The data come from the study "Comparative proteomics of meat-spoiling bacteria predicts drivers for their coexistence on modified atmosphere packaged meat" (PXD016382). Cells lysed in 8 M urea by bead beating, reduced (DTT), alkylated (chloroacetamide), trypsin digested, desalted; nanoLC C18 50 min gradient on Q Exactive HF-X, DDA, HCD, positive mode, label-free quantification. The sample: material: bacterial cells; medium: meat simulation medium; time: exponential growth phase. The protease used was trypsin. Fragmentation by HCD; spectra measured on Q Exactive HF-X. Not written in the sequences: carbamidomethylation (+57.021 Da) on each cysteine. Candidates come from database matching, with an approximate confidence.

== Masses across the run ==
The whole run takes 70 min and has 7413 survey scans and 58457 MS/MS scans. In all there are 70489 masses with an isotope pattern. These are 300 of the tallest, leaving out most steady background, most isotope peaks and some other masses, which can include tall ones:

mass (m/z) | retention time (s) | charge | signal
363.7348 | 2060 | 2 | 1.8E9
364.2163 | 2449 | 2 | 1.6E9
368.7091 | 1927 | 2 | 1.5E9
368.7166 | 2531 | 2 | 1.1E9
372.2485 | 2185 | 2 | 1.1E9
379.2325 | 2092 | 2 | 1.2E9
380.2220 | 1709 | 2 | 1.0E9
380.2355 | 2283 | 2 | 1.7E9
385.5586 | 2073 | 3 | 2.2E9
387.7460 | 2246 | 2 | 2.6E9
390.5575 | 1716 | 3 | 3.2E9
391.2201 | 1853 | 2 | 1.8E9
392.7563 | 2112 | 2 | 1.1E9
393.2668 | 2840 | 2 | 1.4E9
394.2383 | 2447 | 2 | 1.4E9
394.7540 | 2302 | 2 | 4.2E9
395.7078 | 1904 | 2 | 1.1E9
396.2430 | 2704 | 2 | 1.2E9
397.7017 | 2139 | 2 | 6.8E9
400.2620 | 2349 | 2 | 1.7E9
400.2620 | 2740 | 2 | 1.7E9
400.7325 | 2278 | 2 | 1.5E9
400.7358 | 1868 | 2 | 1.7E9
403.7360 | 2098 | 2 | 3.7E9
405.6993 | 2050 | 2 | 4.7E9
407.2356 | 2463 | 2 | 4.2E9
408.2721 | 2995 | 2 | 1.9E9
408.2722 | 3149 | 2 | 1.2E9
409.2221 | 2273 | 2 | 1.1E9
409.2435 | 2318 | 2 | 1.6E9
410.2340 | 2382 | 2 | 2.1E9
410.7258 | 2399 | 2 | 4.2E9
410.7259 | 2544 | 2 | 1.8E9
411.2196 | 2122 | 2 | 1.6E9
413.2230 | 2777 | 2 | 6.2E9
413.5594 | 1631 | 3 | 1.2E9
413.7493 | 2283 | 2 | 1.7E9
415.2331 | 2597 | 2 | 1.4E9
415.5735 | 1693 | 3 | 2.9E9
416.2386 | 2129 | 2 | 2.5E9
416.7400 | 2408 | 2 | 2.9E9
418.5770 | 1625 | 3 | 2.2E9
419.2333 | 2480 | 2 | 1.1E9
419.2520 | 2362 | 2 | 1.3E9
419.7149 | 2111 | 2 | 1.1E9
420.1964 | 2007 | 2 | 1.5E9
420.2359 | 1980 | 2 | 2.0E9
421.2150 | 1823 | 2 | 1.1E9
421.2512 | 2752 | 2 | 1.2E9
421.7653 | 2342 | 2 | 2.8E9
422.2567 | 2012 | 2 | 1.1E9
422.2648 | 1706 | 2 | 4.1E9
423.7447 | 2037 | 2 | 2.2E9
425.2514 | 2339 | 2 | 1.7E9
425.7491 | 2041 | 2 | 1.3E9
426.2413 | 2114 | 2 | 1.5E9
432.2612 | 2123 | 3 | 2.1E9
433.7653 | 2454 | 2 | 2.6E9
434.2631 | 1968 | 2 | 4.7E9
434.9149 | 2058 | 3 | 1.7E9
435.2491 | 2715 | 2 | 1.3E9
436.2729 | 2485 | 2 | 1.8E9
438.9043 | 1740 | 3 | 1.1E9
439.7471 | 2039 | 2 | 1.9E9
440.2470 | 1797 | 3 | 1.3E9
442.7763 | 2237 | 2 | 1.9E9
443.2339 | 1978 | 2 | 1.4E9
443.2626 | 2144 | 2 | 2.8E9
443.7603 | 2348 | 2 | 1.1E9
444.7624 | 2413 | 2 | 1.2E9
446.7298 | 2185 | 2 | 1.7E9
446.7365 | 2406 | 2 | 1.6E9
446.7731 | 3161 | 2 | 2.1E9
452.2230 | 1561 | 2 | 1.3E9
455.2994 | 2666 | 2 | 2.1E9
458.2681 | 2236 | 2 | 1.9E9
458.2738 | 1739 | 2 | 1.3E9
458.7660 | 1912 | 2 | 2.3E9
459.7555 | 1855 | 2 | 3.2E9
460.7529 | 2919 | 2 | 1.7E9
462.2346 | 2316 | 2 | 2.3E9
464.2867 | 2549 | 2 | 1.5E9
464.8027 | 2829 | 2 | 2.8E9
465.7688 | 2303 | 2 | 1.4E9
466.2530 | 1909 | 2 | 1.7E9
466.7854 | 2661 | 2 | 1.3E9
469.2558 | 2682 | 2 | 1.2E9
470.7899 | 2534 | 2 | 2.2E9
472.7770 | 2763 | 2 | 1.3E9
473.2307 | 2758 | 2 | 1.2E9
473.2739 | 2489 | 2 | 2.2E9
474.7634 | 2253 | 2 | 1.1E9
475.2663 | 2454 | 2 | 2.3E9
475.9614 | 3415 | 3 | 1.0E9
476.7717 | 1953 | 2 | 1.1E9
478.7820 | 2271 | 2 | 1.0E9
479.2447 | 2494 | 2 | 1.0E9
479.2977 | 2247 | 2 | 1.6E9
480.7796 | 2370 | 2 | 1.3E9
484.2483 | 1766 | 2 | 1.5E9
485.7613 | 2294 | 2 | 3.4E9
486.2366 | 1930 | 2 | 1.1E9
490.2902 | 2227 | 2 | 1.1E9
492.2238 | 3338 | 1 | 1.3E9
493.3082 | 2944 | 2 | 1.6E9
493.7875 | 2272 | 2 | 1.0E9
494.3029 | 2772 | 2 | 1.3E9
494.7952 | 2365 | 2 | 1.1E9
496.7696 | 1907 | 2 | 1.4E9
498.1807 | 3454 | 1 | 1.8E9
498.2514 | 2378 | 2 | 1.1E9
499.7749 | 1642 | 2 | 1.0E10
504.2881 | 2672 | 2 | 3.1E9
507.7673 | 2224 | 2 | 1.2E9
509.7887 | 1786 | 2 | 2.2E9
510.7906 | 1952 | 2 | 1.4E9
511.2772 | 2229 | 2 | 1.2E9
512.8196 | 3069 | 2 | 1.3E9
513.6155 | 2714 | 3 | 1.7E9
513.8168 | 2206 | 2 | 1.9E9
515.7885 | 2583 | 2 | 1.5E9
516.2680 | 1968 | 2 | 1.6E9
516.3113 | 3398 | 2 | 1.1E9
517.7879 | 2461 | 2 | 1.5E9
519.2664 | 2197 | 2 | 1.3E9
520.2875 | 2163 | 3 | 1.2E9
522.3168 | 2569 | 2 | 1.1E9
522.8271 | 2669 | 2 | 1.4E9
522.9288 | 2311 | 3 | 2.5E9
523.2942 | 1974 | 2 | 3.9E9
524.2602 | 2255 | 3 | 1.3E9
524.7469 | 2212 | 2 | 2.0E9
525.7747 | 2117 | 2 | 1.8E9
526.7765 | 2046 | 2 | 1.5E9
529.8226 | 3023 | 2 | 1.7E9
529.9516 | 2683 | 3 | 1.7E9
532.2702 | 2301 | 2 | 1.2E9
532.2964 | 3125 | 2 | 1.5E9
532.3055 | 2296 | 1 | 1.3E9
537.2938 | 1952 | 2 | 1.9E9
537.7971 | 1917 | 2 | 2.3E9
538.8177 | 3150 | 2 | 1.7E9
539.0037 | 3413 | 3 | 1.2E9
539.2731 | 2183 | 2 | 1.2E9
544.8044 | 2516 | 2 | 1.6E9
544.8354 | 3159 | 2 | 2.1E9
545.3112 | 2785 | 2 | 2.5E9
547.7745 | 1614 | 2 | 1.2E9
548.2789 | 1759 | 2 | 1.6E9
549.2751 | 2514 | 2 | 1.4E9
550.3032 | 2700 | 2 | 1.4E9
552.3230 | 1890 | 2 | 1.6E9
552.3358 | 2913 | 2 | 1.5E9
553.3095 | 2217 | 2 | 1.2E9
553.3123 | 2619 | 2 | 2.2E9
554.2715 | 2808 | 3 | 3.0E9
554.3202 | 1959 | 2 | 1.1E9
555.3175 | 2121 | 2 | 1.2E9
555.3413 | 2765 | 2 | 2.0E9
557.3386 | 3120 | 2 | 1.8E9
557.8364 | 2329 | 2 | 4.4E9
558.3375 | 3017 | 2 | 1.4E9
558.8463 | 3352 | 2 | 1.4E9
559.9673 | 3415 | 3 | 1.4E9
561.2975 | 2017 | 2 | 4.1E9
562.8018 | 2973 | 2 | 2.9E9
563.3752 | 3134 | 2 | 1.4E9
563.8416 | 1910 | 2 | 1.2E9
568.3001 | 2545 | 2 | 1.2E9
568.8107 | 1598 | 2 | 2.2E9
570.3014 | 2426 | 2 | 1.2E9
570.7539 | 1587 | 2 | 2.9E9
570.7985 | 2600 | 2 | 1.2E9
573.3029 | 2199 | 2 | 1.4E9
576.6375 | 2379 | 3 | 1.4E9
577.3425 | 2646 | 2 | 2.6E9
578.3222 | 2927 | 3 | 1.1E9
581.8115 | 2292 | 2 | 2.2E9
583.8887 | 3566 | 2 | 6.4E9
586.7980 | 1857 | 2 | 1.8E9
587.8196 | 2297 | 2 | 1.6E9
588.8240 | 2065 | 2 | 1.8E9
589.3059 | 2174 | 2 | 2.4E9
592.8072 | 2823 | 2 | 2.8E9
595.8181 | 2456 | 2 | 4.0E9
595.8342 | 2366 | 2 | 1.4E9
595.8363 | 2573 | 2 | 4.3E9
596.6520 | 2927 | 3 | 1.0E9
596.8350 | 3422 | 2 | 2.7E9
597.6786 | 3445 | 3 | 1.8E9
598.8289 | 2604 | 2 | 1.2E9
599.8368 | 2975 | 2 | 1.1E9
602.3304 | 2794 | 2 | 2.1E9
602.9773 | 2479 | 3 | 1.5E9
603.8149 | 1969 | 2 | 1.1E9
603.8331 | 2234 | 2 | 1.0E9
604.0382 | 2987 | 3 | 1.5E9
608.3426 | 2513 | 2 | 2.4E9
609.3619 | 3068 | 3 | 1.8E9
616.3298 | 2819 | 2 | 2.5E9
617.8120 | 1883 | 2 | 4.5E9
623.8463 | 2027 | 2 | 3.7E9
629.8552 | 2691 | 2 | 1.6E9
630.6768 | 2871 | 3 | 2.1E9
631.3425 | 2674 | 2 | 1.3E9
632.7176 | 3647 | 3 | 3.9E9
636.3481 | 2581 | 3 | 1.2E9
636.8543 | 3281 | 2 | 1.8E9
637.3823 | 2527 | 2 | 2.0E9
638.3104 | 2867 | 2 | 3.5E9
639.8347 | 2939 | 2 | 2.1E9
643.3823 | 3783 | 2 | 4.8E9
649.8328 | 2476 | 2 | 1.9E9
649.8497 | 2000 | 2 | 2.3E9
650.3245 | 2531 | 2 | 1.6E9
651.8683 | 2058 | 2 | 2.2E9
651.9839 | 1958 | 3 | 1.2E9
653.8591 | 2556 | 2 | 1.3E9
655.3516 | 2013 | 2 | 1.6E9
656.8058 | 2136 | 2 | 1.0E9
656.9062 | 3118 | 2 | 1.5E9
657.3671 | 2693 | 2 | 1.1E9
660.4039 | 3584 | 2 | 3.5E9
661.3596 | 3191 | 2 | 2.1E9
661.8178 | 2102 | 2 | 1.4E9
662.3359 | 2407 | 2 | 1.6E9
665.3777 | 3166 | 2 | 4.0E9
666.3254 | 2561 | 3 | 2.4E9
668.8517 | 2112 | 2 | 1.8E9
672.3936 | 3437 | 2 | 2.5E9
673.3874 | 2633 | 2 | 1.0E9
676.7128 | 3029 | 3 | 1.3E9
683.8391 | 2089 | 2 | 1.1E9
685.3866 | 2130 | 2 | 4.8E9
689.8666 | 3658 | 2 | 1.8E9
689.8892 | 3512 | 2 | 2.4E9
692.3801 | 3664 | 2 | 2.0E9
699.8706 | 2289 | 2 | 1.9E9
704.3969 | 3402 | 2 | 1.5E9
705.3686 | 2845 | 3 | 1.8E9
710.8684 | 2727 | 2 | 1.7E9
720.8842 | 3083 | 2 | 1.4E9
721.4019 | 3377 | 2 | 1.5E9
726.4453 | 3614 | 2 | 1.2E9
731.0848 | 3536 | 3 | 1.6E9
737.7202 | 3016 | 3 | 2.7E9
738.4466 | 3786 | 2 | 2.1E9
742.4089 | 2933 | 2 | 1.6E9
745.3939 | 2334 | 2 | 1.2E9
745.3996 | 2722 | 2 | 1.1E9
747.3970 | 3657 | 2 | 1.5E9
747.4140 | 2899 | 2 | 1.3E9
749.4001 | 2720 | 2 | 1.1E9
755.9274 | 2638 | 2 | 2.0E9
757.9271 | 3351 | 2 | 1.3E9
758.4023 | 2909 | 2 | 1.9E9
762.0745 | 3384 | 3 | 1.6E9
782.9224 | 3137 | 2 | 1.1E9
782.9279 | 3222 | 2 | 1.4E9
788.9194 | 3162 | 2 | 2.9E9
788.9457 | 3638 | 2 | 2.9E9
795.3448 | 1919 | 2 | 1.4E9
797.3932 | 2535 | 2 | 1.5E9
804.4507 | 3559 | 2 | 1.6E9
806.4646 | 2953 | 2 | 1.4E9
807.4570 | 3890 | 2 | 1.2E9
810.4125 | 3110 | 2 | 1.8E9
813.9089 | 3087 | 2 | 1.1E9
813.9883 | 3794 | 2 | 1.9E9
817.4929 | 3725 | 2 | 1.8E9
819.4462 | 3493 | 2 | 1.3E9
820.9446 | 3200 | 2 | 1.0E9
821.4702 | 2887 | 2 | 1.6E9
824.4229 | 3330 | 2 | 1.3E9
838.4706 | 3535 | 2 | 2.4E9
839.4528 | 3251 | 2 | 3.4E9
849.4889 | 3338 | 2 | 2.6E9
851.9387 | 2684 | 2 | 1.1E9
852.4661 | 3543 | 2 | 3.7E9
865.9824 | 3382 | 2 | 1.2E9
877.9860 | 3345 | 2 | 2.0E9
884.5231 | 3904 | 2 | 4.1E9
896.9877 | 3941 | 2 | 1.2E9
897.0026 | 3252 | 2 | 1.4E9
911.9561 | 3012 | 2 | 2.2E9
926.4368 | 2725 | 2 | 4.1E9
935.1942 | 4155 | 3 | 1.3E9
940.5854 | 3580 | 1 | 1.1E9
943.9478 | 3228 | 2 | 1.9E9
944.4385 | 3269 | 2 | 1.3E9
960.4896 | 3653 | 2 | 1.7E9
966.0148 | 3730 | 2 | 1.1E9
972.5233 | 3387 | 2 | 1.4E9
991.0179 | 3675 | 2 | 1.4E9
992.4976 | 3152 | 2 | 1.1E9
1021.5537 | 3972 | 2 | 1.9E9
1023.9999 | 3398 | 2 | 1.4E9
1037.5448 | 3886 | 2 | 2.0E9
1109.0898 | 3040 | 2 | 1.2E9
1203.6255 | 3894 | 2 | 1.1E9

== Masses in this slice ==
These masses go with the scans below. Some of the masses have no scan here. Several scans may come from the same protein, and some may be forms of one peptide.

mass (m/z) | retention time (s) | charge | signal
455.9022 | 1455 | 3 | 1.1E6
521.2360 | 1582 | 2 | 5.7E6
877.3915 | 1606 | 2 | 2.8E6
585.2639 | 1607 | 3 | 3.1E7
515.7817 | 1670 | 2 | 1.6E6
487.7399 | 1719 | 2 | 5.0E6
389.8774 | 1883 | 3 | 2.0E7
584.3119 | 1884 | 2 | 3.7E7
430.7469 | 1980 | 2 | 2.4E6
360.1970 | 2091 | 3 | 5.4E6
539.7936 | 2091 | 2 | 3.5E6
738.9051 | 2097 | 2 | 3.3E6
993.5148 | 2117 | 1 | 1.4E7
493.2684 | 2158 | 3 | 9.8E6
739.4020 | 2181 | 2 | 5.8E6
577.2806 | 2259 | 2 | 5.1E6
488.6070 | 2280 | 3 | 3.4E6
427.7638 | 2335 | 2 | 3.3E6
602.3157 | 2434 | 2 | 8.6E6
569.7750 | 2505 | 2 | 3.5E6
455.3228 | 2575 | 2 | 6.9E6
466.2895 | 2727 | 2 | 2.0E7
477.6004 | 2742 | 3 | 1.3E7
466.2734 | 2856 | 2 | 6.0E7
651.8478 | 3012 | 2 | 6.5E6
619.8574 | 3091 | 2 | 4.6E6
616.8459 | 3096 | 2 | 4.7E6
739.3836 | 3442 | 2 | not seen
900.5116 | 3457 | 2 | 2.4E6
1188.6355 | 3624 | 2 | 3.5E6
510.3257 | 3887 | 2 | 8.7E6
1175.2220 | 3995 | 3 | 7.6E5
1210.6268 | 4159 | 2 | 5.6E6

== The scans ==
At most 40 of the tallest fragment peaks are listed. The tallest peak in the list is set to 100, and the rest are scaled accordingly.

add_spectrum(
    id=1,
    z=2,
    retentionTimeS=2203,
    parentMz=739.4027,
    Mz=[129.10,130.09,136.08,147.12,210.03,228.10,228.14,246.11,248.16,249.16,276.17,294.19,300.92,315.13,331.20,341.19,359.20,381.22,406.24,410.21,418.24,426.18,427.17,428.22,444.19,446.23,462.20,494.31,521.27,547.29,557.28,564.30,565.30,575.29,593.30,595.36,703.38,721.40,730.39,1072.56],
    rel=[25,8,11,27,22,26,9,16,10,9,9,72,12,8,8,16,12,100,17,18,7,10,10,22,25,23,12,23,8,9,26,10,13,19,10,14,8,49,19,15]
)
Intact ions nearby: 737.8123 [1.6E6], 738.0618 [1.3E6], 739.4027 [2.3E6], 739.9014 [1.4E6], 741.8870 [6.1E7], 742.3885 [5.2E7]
ID: RIPSSMTIAN(deam)GTTK - 80% or another sequence or form - 20%
Interpreted peaks:
129.10 → y1-H2O
130.09 → y1-NH3
147.12 → y1
248.16 → y2
331.20 → y3-H2O
406.24 → y4
521.27 → y5
730.39 → p-H2O^2+
1072.56 → b10

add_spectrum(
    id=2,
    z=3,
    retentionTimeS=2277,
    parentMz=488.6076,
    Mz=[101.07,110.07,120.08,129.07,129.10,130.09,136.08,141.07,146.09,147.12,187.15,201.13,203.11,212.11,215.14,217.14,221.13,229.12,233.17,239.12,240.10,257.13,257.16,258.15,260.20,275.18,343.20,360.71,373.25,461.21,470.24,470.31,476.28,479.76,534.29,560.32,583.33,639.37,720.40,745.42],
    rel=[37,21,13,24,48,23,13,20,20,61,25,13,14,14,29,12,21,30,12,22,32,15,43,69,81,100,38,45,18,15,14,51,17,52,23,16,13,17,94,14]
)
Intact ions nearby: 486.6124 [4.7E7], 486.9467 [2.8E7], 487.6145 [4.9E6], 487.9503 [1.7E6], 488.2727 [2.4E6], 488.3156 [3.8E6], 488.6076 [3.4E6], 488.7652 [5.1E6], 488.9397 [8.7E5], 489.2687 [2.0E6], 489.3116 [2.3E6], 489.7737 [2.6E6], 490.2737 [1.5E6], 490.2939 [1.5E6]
ID: unassigned

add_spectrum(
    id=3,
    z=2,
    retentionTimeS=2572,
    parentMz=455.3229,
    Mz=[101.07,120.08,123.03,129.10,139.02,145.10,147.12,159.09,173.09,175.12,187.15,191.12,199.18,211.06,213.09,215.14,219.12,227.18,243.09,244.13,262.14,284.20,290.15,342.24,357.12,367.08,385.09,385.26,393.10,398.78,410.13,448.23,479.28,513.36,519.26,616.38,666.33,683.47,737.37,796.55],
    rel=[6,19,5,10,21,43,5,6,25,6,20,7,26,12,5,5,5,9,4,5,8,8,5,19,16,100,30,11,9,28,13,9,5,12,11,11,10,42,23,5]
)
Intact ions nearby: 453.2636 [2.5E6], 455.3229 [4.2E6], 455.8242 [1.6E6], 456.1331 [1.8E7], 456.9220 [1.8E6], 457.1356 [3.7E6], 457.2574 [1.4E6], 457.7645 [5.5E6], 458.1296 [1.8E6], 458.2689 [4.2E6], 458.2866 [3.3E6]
ID: ILGIKPLR - 99%
Interpreted peaks:
175.12 → y1
199.18 → a2
227.18 → b2
284.20 → b3
342.24 → y6^2+
385.26 → y3
398.78 → y7^2+
513.36 → y4
683.47 → y6
796.55 → y7
Likely interfering peptide: TAAFAWDK, charge 2, m/z 455.23; its peaks: y1 147.12, b2 173.09, b3 244.13, y2 262.14, y3 448.23, y4 519.26, y5 666.33, y6 737.37

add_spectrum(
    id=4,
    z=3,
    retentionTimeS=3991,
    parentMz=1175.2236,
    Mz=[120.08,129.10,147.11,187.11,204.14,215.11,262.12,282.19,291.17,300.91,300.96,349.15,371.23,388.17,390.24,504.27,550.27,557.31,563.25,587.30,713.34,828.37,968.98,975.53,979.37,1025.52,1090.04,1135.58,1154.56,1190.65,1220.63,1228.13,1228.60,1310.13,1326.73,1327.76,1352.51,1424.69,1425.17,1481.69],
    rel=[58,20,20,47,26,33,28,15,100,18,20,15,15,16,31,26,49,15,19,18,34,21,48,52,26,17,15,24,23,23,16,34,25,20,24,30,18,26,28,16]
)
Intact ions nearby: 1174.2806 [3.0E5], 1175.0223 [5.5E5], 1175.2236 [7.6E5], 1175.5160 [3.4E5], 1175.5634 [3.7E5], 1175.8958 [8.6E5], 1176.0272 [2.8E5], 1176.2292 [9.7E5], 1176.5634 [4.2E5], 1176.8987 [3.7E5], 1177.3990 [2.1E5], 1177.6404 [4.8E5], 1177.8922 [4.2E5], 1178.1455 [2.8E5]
ID: DVFNSLDDYFEEIGNEDMTVSKPNFIIEDK - 90%
Interpreted peaks:
120.08 → imm. F
129.10 → y1-H2O
147.11 → y1
187.11 → a2
215.11 → b2
349.15 → int FNS
504.27 → y4
563.25 → b5
587.30 → y10-NH3^2+
968.98 → y17^2+
975.53 → y8
1025.52 → y18^2+
1090.04 → y19^2+
1154.56 → y20^2+
1190.65 → y10
1424.69 → y24^2+

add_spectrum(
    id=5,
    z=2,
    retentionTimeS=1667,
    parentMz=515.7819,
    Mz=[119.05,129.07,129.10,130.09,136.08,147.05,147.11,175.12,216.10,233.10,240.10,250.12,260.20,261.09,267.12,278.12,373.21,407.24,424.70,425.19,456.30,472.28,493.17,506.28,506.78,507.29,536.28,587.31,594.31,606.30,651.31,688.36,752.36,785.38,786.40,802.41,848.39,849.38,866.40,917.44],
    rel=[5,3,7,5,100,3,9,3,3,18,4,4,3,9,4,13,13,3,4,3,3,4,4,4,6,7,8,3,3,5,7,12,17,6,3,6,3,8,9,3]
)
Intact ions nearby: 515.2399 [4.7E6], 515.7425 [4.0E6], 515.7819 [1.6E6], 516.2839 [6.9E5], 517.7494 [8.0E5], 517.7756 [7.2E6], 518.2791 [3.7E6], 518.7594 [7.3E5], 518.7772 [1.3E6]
ID: QTVETVPEK - 90%
Interpreted peaks:
130.09 → y1-NH3
147.11 → y1
373.21 → y3
472.28 → y4

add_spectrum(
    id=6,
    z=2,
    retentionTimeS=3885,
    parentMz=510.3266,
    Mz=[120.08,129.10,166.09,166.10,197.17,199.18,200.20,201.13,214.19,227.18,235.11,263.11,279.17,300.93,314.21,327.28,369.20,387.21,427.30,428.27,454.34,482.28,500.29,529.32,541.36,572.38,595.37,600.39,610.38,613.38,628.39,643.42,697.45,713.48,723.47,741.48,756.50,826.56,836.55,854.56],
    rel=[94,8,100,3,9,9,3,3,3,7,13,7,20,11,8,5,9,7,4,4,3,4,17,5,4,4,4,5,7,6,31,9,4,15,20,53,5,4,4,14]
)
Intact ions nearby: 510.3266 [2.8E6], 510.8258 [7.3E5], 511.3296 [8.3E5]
ID: KIWTVLIF - 99%
Interpreted peaks:
120.08 → imm. F
166.09 → y1
199.18 → int LI-CO
201.13 → int TV
214.19 → a2
227.18 → int LI
279.17 → y2
314.21 → int TVL
369.20 → int WTV-H2O
387.21 → int WTV
427.30 → int TVLI
428.27 → b3
500.29 → int IWTV
529.32 → b4
610.38 → b5-H2O
628.39 → b5
713.48 → a6
723.47 → b6-H2O
741.48 → b6
826.56 → a7
836.55 → b7-H2O
854.56 → b7

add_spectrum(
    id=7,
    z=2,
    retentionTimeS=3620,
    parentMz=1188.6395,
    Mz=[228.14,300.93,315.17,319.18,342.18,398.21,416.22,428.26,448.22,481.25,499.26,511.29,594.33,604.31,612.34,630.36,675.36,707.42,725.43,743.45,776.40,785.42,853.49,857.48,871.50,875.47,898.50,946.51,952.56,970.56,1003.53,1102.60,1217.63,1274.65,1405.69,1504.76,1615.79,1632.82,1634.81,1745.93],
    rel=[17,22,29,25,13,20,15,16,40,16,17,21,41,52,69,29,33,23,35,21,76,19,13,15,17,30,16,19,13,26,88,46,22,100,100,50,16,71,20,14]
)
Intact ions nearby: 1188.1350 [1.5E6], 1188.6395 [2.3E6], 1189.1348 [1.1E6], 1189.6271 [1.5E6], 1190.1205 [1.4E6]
ID: ISGGLTTIQVMGDVGAVTAGVESGR selected as M+1 - 99%
Interpreted peaks:
228.14 → int QV
315.17 → b4
319.18 → y3
428.26 → b5
448.22 → y4
511.29 → b6-H2O
604.31 → y6
612.34 → b7-H2O
630.36 → b7
675.36 → y7
725.43 → b8-H2O
743.45 → b8
776.40 → y8
853.49 → b9-H2O
871.50 → b9
875.47 → y9
946.51 → y10
952.56 → b10-H2O
970.56 → b10
1003.53 → y11
1102.60 → y12
1217.63 → y13
1274.65 → y14
1405.69 → y15
1504.76 → y16
1615.79 → y17-NH3
1632.82 → y17

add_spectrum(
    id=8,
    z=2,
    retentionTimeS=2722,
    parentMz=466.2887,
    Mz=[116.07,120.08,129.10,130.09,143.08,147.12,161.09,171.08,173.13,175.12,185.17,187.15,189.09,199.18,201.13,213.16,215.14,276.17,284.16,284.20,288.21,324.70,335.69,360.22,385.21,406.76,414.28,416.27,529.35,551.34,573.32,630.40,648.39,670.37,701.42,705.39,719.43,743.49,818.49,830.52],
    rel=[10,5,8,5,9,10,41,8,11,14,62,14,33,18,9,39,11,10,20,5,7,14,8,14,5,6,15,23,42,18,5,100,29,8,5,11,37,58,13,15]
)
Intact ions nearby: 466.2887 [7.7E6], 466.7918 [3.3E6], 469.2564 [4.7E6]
ID: TSLTIQLR - 99%
Interpreted peaks:
161.09 → a2
171.08 → b2-H2O
173.13 → int SL-CO
175.12 → y1
187.15 → int LT-CO
189.09 → b2
201.13 → int SL
215.14 → int LT
284.16 → b3-H2O
288.21 → y2
385.21 → b4-H2O
406.76 → y7-H2O^2+
416.27 → y3
529.35 → y4
630.40 → y5
743.49 → y6
830.52 → y7

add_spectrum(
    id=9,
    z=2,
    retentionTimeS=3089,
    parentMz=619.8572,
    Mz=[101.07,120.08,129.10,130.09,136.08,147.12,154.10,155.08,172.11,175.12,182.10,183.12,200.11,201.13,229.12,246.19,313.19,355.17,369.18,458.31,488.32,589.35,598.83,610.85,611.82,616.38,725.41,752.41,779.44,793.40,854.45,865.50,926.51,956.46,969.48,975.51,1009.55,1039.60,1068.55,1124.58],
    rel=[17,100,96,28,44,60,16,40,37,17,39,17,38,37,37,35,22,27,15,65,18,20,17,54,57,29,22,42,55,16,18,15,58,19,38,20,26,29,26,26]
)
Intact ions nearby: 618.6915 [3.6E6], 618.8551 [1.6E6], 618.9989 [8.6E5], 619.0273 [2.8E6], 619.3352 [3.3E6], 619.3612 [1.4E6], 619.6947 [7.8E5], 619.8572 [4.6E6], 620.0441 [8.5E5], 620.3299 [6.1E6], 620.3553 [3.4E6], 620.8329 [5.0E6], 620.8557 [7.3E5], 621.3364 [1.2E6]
ID: QAIFYQIEVK - 90%
Interpreted peaks:
101.07 → a1
120.08 → imm. F
129.10 → y1-H2O
130.09 → y1-NH3
136.08 → imm. Y
147.12 → y1
172.11 → a2
182.10 → b2-H2O
200.11 → b2
201.13 → int EV-CO
229.12 → int EV
246.19 → y2
313.19 → b3
488.32 → y4
610.85 → p-H2O^2+
616.38 → y5
779.44 → y6
926.51 → y7
975.51 → b8-H2O
1039.60 → y8

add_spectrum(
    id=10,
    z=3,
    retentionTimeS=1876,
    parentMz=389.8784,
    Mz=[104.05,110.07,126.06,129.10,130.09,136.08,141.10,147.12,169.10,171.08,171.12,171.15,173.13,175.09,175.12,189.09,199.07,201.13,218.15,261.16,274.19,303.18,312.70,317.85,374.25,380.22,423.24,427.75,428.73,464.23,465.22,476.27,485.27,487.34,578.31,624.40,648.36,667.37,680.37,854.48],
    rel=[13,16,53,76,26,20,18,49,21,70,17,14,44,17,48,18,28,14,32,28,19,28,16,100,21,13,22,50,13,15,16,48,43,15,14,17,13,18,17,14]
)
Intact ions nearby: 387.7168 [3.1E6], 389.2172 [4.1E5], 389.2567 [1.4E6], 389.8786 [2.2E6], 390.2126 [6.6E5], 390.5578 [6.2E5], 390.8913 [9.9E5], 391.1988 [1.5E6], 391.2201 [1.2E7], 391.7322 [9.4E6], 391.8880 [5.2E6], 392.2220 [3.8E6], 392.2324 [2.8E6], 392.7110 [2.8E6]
ID: ESPTEHLINK - 99%
Interpreted peaks:
110.07 → imm. H
129.10 → y1-H2O
130.09 → y1-NH3
147.12 → y1
189.09 → a2
199.07 → b2-H2O
261.16 → y2
312.70 → y5^2+
317.85 → y8^3+
374.25 → y3
427.75 → y7^2+
465.22 → int PTEH
476.27 → y8^2+
487.34 → y4
578.31 → int PTEHL
624.40 → y5
854.48 → y7

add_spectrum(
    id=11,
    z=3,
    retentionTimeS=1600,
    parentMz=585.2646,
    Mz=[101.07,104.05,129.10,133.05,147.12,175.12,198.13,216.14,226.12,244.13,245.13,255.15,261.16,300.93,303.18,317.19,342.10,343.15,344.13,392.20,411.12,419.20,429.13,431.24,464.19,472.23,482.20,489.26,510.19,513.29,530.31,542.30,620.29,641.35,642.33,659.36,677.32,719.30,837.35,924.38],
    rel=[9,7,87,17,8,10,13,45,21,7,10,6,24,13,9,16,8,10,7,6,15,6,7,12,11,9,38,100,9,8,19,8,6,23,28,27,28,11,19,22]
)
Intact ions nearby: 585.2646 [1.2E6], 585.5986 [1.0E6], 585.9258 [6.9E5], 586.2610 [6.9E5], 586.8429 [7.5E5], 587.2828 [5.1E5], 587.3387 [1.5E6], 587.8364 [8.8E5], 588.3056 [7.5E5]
ID: SKTPQCQSCGMPMNK - 99%
Interpreted peaks:
101.07 → imm. Q
104.05 → imm. M
129.10 → y1-H2O
133.05 → imm. C(cam)
147.12 → y1
198.13 → b2-H2O
216.14 → b2
226.12 → int PQ
244.13 → y2-NH3
245.13 → y4^2+
261.16 → y2
317.19 → b3
343.15 → int PMN
392.20 → y3
472.23 → y4-NH3
489.26 → y4
542.30 → b5
620.29 → y5
677.32 → y6
719.30 → y12^2+
837.35 → y7
924.38 → y8

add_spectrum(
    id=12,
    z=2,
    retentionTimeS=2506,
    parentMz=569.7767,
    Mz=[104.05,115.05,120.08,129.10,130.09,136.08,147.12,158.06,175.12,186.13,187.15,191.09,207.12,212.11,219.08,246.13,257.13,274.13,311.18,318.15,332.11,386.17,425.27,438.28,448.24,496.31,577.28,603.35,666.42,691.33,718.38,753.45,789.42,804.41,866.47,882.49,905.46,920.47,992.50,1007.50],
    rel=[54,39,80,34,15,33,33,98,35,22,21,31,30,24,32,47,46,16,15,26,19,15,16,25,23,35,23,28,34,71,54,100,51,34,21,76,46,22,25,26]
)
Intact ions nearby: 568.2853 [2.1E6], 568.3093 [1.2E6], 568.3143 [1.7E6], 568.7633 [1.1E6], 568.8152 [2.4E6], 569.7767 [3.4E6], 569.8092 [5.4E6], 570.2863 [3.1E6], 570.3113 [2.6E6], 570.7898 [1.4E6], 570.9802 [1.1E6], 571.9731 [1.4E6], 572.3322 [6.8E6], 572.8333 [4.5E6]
ID: MSMAN(deam)SLEVR - 99%
Interpreted peaks:
104.05 → imm. M
175.12 → y1
191.09 → a2
219.08 → b2
332.11 → b3-H2O
603.35 → y5
718.38 → y6
789.42 → y7
920.47 → y8
1007.50 → y9

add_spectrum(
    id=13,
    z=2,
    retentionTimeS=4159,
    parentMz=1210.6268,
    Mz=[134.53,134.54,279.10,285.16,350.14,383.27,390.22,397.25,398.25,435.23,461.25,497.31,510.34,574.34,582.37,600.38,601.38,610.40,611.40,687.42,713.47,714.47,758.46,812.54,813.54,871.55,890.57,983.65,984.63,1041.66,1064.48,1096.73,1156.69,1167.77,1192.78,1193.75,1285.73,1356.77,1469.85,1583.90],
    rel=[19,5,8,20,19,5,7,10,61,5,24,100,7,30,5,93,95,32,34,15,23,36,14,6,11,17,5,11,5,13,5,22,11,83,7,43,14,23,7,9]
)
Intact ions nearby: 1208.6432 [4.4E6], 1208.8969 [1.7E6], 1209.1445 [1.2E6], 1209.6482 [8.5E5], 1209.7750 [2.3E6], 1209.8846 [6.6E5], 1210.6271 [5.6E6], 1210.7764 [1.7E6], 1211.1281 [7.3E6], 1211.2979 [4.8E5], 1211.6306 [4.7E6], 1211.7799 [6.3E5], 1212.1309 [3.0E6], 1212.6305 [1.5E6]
ID: YDAIDQMNLAEDGILAIIANTR - 99%
Interpreted peaks:
279.10 → b2
350.14 → b3
390.22 → y3
461.25 → y4
574.34 → y5
687.42 → y6
758.46 → y7
871.55 → y8
984.63 → y9
1041.66 → y10
1064.48 → b9
1156.69 → y11
1285.73 → y12
1356.77 → y13
1469.85 → y14
1583.90 → y15

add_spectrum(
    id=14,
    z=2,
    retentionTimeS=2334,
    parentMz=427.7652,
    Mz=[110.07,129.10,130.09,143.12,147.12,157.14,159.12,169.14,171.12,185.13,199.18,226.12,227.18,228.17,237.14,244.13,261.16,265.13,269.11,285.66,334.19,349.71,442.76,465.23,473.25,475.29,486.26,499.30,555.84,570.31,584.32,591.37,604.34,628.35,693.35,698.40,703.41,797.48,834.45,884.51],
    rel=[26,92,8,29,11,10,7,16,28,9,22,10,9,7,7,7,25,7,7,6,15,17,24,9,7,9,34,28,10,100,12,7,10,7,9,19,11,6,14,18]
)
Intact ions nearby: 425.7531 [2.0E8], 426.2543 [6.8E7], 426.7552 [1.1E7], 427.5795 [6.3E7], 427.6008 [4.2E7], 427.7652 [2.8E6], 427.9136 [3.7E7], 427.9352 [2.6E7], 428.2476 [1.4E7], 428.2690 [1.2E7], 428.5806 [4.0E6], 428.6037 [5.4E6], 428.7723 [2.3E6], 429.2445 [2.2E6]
ID: LIENPIR - 80% or another sequence or form - 20%
Interpreted peaks:
199.18 → a2
227.18 → b2
499.30 → y4
628.35 → y5

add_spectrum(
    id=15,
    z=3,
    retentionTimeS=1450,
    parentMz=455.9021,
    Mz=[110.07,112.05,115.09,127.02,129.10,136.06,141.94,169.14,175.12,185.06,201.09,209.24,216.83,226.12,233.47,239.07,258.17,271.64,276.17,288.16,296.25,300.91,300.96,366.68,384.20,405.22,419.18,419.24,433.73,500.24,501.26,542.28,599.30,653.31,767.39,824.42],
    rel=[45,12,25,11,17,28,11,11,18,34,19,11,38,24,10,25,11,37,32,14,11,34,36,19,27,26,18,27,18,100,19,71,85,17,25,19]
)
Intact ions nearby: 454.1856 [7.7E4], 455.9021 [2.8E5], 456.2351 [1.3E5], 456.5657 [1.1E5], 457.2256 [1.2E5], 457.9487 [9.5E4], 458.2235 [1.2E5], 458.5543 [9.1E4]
ID: MRPDVPQHETR - 99%
Interpreted peaks:
110.07 → imm. H
175.12 → y1
226.12 → int PQ
271.64 → y4^2+
276.17 → y2
288.16 → b2
384.20 → y6^2+
405.22 → y3
433.73 → y7^2+
500.24 → b4
542.28 → y4
599.30 → b5
653.31 → y5-NH3
767.39 → y6
824.42 → b7

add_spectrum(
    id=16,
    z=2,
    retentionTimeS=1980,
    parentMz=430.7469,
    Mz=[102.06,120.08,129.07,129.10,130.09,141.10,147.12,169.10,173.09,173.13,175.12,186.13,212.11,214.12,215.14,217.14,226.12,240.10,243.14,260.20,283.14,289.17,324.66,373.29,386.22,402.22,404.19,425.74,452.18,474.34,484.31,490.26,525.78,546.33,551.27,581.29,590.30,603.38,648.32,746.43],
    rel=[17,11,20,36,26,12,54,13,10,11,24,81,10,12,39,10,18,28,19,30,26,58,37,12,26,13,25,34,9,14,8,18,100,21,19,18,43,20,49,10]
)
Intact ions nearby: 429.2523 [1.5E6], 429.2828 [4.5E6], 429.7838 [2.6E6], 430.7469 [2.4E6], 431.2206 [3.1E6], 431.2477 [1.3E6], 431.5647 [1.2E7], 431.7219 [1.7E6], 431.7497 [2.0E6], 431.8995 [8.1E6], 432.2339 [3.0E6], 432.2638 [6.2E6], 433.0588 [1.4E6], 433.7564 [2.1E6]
ID: EQETLIK - 85% or another sequence or form - 15%
Interpreted peaks:
102.06 → a1
129.10 → y1-H2O
130.09 → y1-NH3
147.12 → y1
240.10 → b2-H2O
260.20 → y2
373.29 → y3
474.34 → y4
603.38 → y5

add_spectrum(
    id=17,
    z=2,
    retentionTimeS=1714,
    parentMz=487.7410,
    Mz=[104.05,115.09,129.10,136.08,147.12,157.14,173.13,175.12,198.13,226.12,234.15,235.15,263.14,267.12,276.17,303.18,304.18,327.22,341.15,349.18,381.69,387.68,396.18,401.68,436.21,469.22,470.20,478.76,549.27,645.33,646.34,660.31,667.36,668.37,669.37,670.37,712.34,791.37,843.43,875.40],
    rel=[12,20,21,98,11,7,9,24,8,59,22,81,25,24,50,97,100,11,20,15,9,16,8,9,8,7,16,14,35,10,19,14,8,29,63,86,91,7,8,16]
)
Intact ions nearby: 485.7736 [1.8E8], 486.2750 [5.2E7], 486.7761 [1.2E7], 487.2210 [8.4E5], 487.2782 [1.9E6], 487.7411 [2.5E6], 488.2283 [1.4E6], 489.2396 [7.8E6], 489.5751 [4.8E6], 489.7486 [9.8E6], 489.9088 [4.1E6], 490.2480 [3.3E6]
ID: VYYGTDTR - 99%
Interpreted peaks:
136.08 → imm. Y
175.12 → y1
235.15 → a2
263.14 → b2
276.17 → y2
549.27 → y5
712.34 → y6
875.40 → y7

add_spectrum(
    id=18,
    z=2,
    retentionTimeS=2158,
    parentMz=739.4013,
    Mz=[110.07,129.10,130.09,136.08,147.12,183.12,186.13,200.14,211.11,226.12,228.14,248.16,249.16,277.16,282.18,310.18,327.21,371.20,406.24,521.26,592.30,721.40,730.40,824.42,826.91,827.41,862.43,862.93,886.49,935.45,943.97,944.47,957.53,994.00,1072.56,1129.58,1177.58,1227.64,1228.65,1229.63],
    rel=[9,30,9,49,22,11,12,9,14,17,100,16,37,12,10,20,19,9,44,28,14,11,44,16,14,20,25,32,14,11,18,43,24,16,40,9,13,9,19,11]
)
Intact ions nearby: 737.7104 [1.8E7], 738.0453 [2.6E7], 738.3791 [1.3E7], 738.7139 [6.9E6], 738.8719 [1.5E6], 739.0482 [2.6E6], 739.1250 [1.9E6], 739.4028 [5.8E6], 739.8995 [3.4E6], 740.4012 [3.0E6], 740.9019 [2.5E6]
ID: RIPSSMTIAN(deam)GTTK - 90%
Interpreted peaks:
129.10 → y1-H2O
130.09 → y1-NH3
147.12 → y1
248.16 → y2
406.24 → y4
521.26 → y5
592.30 → y6
730.40 → p-H2O^2+
886.49 → b8
957.53 → b9
1072.56 → b10
1129.58 → b11

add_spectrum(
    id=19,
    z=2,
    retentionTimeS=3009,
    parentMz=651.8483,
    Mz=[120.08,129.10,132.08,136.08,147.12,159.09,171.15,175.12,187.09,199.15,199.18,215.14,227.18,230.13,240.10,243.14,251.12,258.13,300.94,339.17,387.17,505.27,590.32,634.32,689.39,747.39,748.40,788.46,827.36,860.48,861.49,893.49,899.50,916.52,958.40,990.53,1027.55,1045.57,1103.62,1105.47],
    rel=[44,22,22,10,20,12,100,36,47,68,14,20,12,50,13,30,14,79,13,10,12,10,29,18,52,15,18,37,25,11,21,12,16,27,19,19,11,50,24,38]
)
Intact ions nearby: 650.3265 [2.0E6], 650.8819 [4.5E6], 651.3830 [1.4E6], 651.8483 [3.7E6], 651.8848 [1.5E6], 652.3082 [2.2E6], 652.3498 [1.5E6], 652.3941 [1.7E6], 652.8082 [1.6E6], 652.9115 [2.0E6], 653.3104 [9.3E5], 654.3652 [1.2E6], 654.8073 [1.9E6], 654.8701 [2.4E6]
ID: AWEQVVNDTLK - 99%
Interpreted peaks:
129.10 → y1-H2O
147.12 → y1
159.09 → imm. W
230.13 → a2
258.13 → b2
387.17 → b3
590.32 → y5
689.39 → y6
788.46 → y7
899.50 → y8-NH3
916.52 → y8
1027.55 → y9-H2O
1045.57 → y9

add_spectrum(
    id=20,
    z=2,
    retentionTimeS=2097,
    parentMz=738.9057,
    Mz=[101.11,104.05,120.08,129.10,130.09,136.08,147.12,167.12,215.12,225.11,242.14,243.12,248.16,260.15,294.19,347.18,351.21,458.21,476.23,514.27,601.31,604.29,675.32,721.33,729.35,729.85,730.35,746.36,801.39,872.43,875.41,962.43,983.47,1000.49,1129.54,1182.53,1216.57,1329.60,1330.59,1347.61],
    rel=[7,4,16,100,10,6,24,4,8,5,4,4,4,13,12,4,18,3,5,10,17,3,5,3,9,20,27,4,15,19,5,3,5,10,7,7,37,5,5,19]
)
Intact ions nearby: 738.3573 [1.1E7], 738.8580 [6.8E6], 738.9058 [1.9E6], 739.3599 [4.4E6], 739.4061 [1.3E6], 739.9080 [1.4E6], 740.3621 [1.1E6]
ID: RIPSSMTIANGTTK - 60% or another sequence or form - 40%
Interpreted peaks:
104.05 → imm. M
130.09 → y1-NH3
147.12 → y1
248.16 → y2

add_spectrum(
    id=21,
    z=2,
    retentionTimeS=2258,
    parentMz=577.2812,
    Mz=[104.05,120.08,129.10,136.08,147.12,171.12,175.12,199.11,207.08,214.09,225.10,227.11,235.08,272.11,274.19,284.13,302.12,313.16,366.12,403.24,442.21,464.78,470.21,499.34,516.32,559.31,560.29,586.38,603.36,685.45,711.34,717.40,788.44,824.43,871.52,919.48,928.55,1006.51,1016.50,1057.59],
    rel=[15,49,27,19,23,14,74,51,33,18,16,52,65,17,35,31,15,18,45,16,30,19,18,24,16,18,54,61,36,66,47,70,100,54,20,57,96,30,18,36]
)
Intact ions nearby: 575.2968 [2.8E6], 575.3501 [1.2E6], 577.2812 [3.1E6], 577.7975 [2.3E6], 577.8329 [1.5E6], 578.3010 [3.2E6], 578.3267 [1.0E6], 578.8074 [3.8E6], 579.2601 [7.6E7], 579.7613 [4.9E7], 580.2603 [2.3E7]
ID: M(ox)SMANSLEVR - 99%
Interpreted peaks:
104.05 → imm. M
175.12 → y1
207.08 → a2
235.08 → b2
274.19 → y2
302.12 → b3-CH4SO
366.12 → b3
403.24 → y3
516.32 → y4
603.36 → y5
717.40 → y6
788.44 → y7
919.48 → y8
1006.51 → y9

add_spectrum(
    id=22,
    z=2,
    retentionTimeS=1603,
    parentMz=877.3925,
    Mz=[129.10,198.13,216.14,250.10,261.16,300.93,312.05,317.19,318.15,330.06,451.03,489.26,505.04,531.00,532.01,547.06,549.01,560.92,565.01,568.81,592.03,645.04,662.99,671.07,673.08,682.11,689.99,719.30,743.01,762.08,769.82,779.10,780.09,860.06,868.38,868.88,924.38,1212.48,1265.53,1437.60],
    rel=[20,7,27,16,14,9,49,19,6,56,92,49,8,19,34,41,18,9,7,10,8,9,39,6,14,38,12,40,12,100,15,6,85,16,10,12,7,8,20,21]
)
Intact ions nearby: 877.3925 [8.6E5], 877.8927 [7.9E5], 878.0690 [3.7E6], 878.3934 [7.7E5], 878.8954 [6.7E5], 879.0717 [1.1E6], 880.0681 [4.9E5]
Same neutral mass as scan 11, at another charge and at about the same time. Shared peaks include scan 11's b2, b3, y2, y4 and y12^2+.
ID: SKTPQCQSCGMPMNK - 90%
Interpreted peaks:
129.10 → y1-H2O
198.13 → b2-H2O
216.14 → b2
261.16 → y2
317.19 → b3
489.26 → y4
719.30 → y12^2+
769.82 → y13^2+
868.38 → p-H2O^2+
868.88 → p-NH3^2+
1212.48 → y10
1265.53 → b11
1437.60 → y12

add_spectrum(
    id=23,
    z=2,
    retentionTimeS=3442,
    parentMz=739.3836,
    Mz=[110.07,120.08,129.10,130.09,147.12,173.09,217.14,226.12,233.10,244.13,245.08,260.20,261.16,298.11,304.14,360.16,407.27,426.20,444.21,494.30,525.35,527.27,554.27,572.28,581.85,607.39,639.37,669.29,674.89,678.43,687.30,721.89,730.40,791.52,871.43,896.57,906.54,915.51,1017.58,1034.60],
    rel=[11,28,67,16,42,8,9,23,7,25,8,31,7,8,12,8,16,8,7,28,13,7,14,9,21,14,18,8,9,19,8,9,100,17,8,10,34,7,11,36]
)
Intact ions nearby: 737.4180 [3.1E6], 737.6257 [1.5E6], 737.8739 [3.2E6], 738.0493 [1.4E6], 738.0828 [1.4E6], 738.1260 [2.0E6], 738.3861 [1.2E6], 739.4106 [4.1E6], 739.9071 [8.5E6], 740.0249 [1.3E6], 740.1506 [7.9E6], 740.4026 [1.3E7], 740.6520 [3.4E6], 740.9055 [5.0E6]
ID: MIDLFDAVSPNQK - 50% or another sequence or form - 50%
Interpreted peaks:
120.08 → imm. F
130.09 → y1-NH3
147.12 → y1
217.14 → a2
360.16 → b3

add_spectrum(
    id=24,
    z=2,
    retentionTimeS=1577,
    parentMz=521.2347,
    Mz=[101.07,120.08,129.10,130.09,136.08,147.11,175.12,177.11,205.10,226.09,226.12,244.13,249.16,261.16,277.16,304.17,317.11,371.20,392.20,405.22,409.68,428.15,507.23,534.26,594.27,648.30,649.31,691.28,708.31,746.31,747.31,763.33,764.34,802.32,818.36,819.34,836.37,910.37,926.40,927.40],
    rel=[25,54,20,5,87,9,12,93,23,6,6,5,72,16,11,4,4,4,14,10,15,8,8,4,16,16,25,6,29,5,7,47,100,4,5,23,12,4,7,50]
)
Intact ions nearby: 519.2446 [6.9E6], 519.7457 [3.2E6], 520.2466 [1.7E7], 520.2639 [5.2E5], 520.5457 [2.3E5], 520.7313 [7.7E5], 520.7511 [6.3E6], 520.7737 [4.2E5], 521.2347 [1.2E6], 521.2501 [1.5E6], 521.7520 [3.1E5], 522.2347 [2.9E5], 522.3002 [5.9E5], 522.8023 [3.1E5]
ID: GFQNSDMNK selected as M+1 - 99%
Interpreted peaks:
101.07 → imm. Q
120.08 → imm. F
129.10 → y1-H2O
130.09 → y1-NH3
147.11 → y1
177.11 → a2
205.10 → b2
244.13 → y2-NH3
261.16 → y2
317.11 → int NSD
392.20 → y3
409.68 → y7-H2O^2+
507.23 → y4
594.27 → y5
691.28 → y6-NH3
708.31 → y6
818.36 → y7-H2O
819.34 → y7-NH3
836.37 → y7

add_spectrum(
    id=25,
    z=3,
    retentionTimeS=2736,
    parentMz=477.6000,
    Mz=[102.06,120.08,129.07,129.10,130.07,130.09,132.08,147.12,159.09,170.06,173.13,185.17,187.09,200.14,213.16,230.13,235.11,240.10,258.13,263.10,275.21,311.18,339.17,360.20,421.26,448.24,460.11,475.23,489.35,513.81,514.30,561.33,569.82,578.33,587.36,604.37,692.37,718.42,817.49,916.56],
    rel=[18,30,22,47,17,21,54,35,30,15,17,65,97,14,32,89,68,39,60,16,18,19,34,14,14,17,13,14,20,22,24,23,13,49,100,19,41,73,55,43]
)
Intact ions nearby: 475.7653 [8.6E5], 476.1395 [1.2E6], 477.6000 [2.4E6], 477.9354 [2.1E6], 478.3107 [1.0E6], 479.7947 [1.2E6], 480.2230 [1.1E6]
Against scan 19, the neutral mass is about 128.10 Da heavier. Recurring here: scan 19's y1. Moved by the same mass: scan 19's y5 to 718.42 (y6 here), y6 to 817.49 (y7 here), y7 to 916.56 (y8 here).
ID: AWEQVVNDTLKK - 99%
Interpreted peaks:
102.06 → imm. E
129.10 → y1-H2O
130.09 → y1-NH3
147.12 → y1
159.09 → imm. W
230.13 → a2
275.21 → y2
489.35 → y4
513.81 → y9-H2O^2+
514.30 → y9-NH3^2+
578.33 → y10-H2O^2+
604.37 → y5
718.42 → y6
817.49 → y7
916.56 → y8

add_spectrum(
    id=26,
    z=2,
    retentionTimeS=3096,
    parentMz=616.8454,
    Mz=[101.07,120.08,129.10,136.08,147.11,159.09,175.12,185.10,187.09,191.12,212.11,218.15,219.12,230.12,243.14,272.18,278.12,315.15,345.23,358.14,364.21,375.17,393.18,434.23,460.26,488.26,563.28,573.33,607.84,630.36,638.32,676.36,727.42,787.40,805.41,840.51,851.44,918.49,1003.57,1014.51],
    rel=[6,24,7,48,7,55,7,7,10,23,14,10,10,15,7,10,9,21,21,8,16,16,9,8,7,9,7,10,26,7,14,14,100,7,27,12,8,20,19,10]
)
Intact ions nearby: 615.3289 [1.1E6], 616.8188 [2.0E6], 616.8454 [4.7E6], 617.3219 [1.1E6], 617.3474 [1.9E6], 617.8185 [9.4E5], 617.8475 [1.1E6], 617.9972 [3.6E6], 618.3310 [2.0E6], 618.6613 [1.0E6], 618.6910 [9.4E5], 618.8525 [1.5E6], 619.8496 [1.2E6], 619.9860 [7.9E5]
ID: QTYLPGLDGIR - 99%
Interpreted peaks:
101.07 → a1
136.08 → imm. Y
175.12 → y1
212.11 → b2-H2O
230.12 → b2
345.23 → y3
364.21 → y7^2+
375.17 → b3-H2O
393.18 → b3
460.26 → y4
488.26 → b4-H2O
607.84 → p-H2O^2+
630.36 → y6
727.42 → y7
840.51 → y8
1003.57 → y9
Likely interfering peptide: GAWLELETDAK, charge 2, m/z 616.82; its peaks: y1 147.11, y2 218.15, b3 315.15, y4 434.23, y5 563.28, y6 676.36, y7 805.41, y8 918.49

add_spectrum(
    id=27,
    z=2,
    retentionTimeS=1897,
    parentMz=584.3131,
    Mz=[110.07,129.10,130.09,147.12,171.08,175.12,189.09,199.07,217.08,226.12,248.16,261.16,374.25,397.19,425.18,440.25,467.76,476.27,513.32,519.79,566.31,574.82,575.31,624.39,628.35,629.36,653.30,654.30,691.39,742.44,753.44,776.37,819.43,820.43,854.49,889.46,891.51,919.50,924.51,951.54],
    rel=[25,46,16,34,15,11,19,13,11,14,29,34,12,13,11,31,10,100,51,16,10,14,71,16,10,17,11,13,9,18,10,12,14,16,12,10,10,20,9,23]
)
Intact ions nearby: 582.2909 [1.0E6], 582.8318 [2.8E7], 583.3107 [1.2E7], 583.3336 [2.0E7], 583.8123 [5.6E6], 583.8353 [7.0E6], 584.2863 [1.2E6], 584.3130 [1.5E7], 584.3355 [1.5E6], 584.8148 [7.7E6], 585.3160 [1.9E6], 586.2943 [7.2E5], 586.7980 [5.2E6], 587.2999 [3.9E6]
The same neutral mass as scan 10, at another charge and at about the same time. Shared peaks include scan 10's y1, y2, y3, y5, y7 and y8^2+.
ID: ESPTEHLINK - 99%
Interpreted peaks:
110.07 → imm. H
129.10 → y1-H2O
130.09 → y1-NH3
147.12 → y1
189.09 → a2
199.07 → b2-H2O
217.08 → b2
261.16 → y2
374.25 → y3
467.76 → y8-NH3^2+
476.27 → y8^2+
519.79 → y9^2+
575.31 → p-H2O^2+
624.39 → y5
691.39 → int PTEHLI
753.44 → y6
776.37 → b7-H2O
854.49 → y7
889.46 → b8-H2O
951.54 → y8
Likely interfering peptide: ASEHLDPIQR, charge 2, m/z 583.31; its peaks: y1 175.12, b4 425.18, y4 513.32, y5 628.35, b6 653.30

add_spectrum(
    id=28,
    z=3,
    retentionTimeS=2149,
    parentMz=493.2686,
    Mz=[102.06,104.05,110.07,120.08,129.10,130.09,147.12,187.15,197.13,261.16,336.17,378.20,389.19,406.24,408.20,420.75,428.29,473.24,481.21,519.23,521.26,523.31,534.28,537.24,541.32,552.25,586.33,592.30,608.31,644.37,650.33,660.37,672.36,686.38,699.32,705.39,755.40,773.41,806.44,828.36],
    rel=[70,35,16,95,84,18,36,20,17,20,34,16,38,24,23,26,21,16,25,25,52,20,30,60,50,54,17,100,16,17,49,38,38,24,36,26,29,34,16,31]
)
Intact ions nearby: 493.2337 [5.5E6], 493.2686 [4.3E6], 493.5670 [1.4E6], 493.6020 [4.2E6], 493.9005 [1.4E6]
Same neutral mass as scan 18, in a different charge state and at about the same time. The peaks in common include scan 18's y1, y4, y5 and y6.
ID: RIPSSMTIAN(deam)GTTK - 99%
Interpreted peaks:
104.05 → imm. M
129.10 → y1-H2O
130.09 → y1-NH3
147.12 → y1
378.20 → b7-H2O^2+
406.24 → y4
521.26 → y5
523.31 → b5-H2O
541.32 → b5
592.30 → y6
644.37 → a6
672.36 → b6
705.39 → y7
755.40 → b7-H2O
773.41 → b7
806.44 → y8

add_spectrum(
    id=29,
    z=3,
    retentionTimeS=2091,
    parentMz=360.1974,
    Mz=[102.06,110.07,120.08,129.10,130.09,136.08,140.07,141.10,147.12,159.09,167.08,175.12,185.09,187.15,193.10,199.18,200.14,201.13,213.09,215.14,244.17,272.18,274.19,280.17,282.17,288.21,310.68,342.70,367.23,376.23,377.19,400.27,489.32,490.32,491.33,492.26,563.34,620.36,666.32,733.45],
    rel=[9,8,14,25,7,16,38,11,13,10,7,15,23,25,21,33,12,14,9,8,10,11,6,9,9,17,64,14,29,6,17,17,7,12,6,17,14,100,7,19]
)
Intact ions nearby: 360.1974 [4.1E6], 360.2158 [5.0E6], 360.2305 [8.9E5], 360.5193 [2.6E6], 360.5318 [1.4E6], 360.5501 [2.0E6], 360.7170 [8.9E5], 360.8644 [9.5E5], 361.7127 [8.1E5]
ID: LWLKDEM(ox)K - 90%
Interpreted peaks:
130.09 → y1-NH3
147.12 → y1
159.09 → imm. W
272.18 → a2
666.32 → y5

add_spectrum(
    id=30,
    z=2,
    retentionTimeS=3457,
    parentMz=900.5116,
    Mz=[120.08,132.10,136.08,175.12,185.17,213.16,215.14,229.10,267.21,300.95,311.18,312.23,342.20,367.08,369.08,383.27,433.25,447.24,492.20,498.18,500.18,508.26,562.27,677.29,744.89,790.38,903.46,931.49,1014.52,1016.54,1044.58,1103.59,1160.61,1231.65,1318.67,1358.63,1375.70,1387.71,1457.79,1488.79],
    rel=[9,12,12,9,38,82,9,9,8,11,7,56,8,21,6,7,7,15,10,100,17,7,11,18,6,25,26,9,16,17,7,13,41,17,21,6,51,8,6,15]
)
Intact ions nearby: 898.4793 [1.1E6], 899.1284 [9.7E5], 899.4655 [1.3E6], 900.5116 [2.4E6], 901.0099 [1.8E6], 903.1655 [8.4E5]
ID: LVVIGSAGSLLLDDNGTR - 99%
Interpreted peaks:
175.12 → y1
185.17 → a2
213.16 → b2
312.23 → b3
342.20 → int LLD
447.24 → y4
562.27 → y5
677.29 → y6
744.89 → y15^2+
790.38 → y7
903.46 → y8
1016.54 → y9
1103.59 → y10
1160.61 → y11
1231.65 → y12
1318.67 → y13
1375.70 → y14
1488.79 → y15

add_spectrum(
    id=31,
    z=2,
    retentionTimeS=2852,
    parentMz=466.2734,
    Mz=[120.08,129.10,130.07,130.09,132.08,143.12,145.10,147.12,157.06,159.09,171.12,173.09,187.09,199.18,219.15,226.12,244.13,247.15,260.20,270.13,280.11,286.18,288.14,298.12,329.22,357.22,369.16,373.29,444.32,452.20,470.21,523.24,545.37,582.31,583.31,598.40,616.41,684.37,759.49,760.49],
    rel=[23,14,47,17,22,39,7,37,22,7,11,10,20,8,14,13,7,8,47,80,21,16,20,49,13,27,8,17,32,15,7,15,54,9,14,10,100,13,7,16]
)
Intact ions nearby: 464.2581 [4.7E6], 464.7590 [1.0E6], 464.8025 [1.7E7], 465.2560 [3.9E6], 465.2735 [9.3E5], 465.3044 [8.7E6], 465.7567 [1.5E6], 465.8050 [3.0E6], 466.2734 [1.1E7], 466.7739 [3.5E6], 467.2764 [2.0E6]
ID: EWATAIIK - 99%
Interpreted peaks:
129.10 → y1-H2O
130.09 → y1-NH3
145.10 → int AT-CO
147.12 → y1
159.09 → imm. W
173.09 → int AT
226.12 → int ATA-H2O
244.13 → int ATA
260.20 → y2
286.18 → int TAI
288.14 → a2
298.12 → b2-H2O
357.22 → int ATAI
369.16 → b3-H2O
373.29 → y3
444.32 → y4
470.21 → b4-H2O
545.37 → y5
598.40 → y6-H2O
616.41 → y6

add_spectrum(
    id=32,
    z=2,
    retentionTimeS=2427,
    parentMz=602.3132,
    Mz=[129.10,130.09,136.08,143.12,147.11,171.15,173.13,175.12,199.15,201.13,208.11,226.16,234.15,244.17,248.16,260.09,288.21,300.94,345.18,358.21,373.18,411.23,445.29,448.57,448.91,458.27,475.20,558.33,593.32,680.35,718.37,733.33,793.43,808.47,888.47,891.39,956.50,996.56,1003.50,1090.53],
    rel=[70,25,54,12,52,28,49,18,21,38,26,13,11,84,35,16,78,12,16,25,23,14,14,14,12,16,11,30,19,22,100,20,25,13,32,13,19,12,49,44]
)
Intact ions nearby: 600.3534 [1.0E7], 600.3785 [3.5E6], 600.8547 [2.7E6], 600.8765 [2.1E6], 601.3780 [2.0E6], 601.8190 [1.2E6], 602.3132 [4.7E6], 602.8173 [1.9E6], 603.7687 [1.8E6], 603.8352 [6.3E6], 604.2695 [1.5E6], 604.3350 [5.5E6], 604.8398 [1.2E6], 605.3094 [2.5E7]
ID: unknown

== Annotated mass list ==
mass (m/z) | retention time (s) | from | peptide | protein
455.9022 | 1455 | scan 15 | MRPDVPQHETR | Acetyltransferase (A0A291KJG0)
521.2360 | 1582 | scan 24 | GFQNSDMNK selected as M+1 | Putative zinc ribbon domain-containing protein (A0A1D2L4Q4)
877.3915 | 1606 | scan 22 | SKTPQCQSCGMPMNK | Putative zinc ribbon domain-containing protein (A0A1D2L4Q4)
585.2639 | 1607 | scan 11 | SKTPQCQSCGMPMNK | Putative zinc ribbon domain-containing protein (A0A1D2L4Q4)
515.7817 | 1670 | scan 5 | QTVETVPEK | BMC domain-containing protein (A0A1D2K2J0)
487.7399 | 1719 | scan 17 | VYYGTDTR | Acetyltransferase (A0A291KJG0)
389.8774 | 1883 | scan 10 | ESPTEHLINK | asnB
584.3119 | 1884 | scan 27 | ESPTEHLINK | asnB
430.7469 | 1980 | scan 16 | EQETLIK | -
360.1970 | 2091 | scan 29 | LWLKDEM(ox)K | asnB
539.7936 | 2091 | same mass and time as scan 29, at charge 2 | LWLKDEM(ox)K | asnB
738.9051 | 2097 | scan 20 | RIPSSMTIANGTTK (uncertain) | asnB, if the peptide is right
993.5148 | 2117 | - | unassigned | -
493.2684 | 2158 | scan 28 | RIPSSMTIAN(deam)GTTK | asnB
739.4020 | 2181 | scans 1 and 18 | RIPSSMTIAN(deam)GTTK | asnB
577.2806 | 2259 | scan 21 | M(ox)SMANSLEVR | asnB
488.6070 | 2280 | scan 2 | unassigned | -
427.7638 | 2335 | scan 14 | LIENPIR (uncertain) | Acetyltransferase (A0A291KJG0), if the peptide is right
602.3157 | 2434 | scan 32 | unassigned | -
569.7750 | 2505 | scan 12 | MSMAN(deam)SLEVR | asnB
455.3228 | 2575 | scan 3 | ILGIKPLR | Acetyltransferase (A0A291KJG0)
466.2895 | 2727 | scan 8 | TSLTIQLR | UPF0266 membrane protein BTBSAS_40053 (A0A2X0QL07)
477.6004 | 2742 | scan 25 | AWEQVVNDTLKK | Acetyltransferase (A0A291KJG0)
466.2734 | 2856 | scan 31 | EWATAIIK | asnB
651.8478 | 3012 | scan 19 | AWEQVVNDTLK | Acetyltransferase (A0A291KJG0)
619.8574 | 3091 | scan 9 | QAIFYQIEVK | Lipoprotein (A0A1D2LFS4)
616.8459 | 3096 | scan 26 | QTYLPGLDGIR | Acetyltransferase (A0A291KJG0)
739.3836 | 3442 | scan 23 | MIDLFDAVSPNQK (only a guess) | metX, if the peptide is right
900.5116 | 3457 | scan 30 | LVVIGSAGSLLLDDNGTR | NADH-flavin reductase (A0A1D2KRD8)
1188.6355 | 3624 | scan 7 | ISGGLTTIQVMGDVGAVTAGVESGR selected as M+1 | BMC domain-containing protein (A0A1D2K2J0)
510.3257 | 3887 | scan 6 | KIWTVLIF | asnB
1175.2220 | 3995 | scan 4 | DVFNSLDDYFEEIGNEDMTVSKPNFIIEDK | Lipoprotein (A0A1D2LFS4)
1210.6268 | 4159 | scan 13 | YDAIDQMNLAEDGILAIIANTR | UPF0266 membrane protein BTBSAS_40053 (A0A2X0QL07)

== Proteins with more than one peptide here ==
- Scans 3, 15, 17, 19, 25 and 26: 6 peptides of Acetyltransferase (CNY62_03100, A0A291KJG0). These scans cover residues 7-17, 199-206, 225-235, 291-298 and 535-546 of its 599 residues. Scan 14 may belong here too.
- Scans 4 and 9: 2 peptides of Lipoprotein (CNY62_09965, A0A1D2LFS4). These scans cover residues 39-68 and 91-100 of its 182 residues.
- Scans 5 and 7: 2 peptides of BMC domain-containing protein (BTBSAS_20040, A0A1D2K2J0). These scans cover residues 38-62 and 96-104 of its 164 residues.
- Scans 6, 10, 12, 18, 21, 27, 28, 29 and 31: 6 peptides of asparagine synthase (glutamine-hydrolyzing) (asnB, A0A1D2LRT6). These scans cover residues 488-497, 511-524, 553-578 and 598-605 of its 633 residues. Scans 1 and 20 may belong here too.
- Scans 8 and 13: 2 peptides of UPF0266 membrane protein BTBSAS_40053 (BTBSAS_40053, A0A2X0QL07). These scans cover residues 33-40 and 108-129 of its 151 residues.
- Scans 11, 22 and 24: 2 peptides of Putative zinc ribbon domain-containing protein (BTBSAS_50074, A0A1D2L4Q4). These scans cover residues 2-16 and 59-67 of its 89 residues.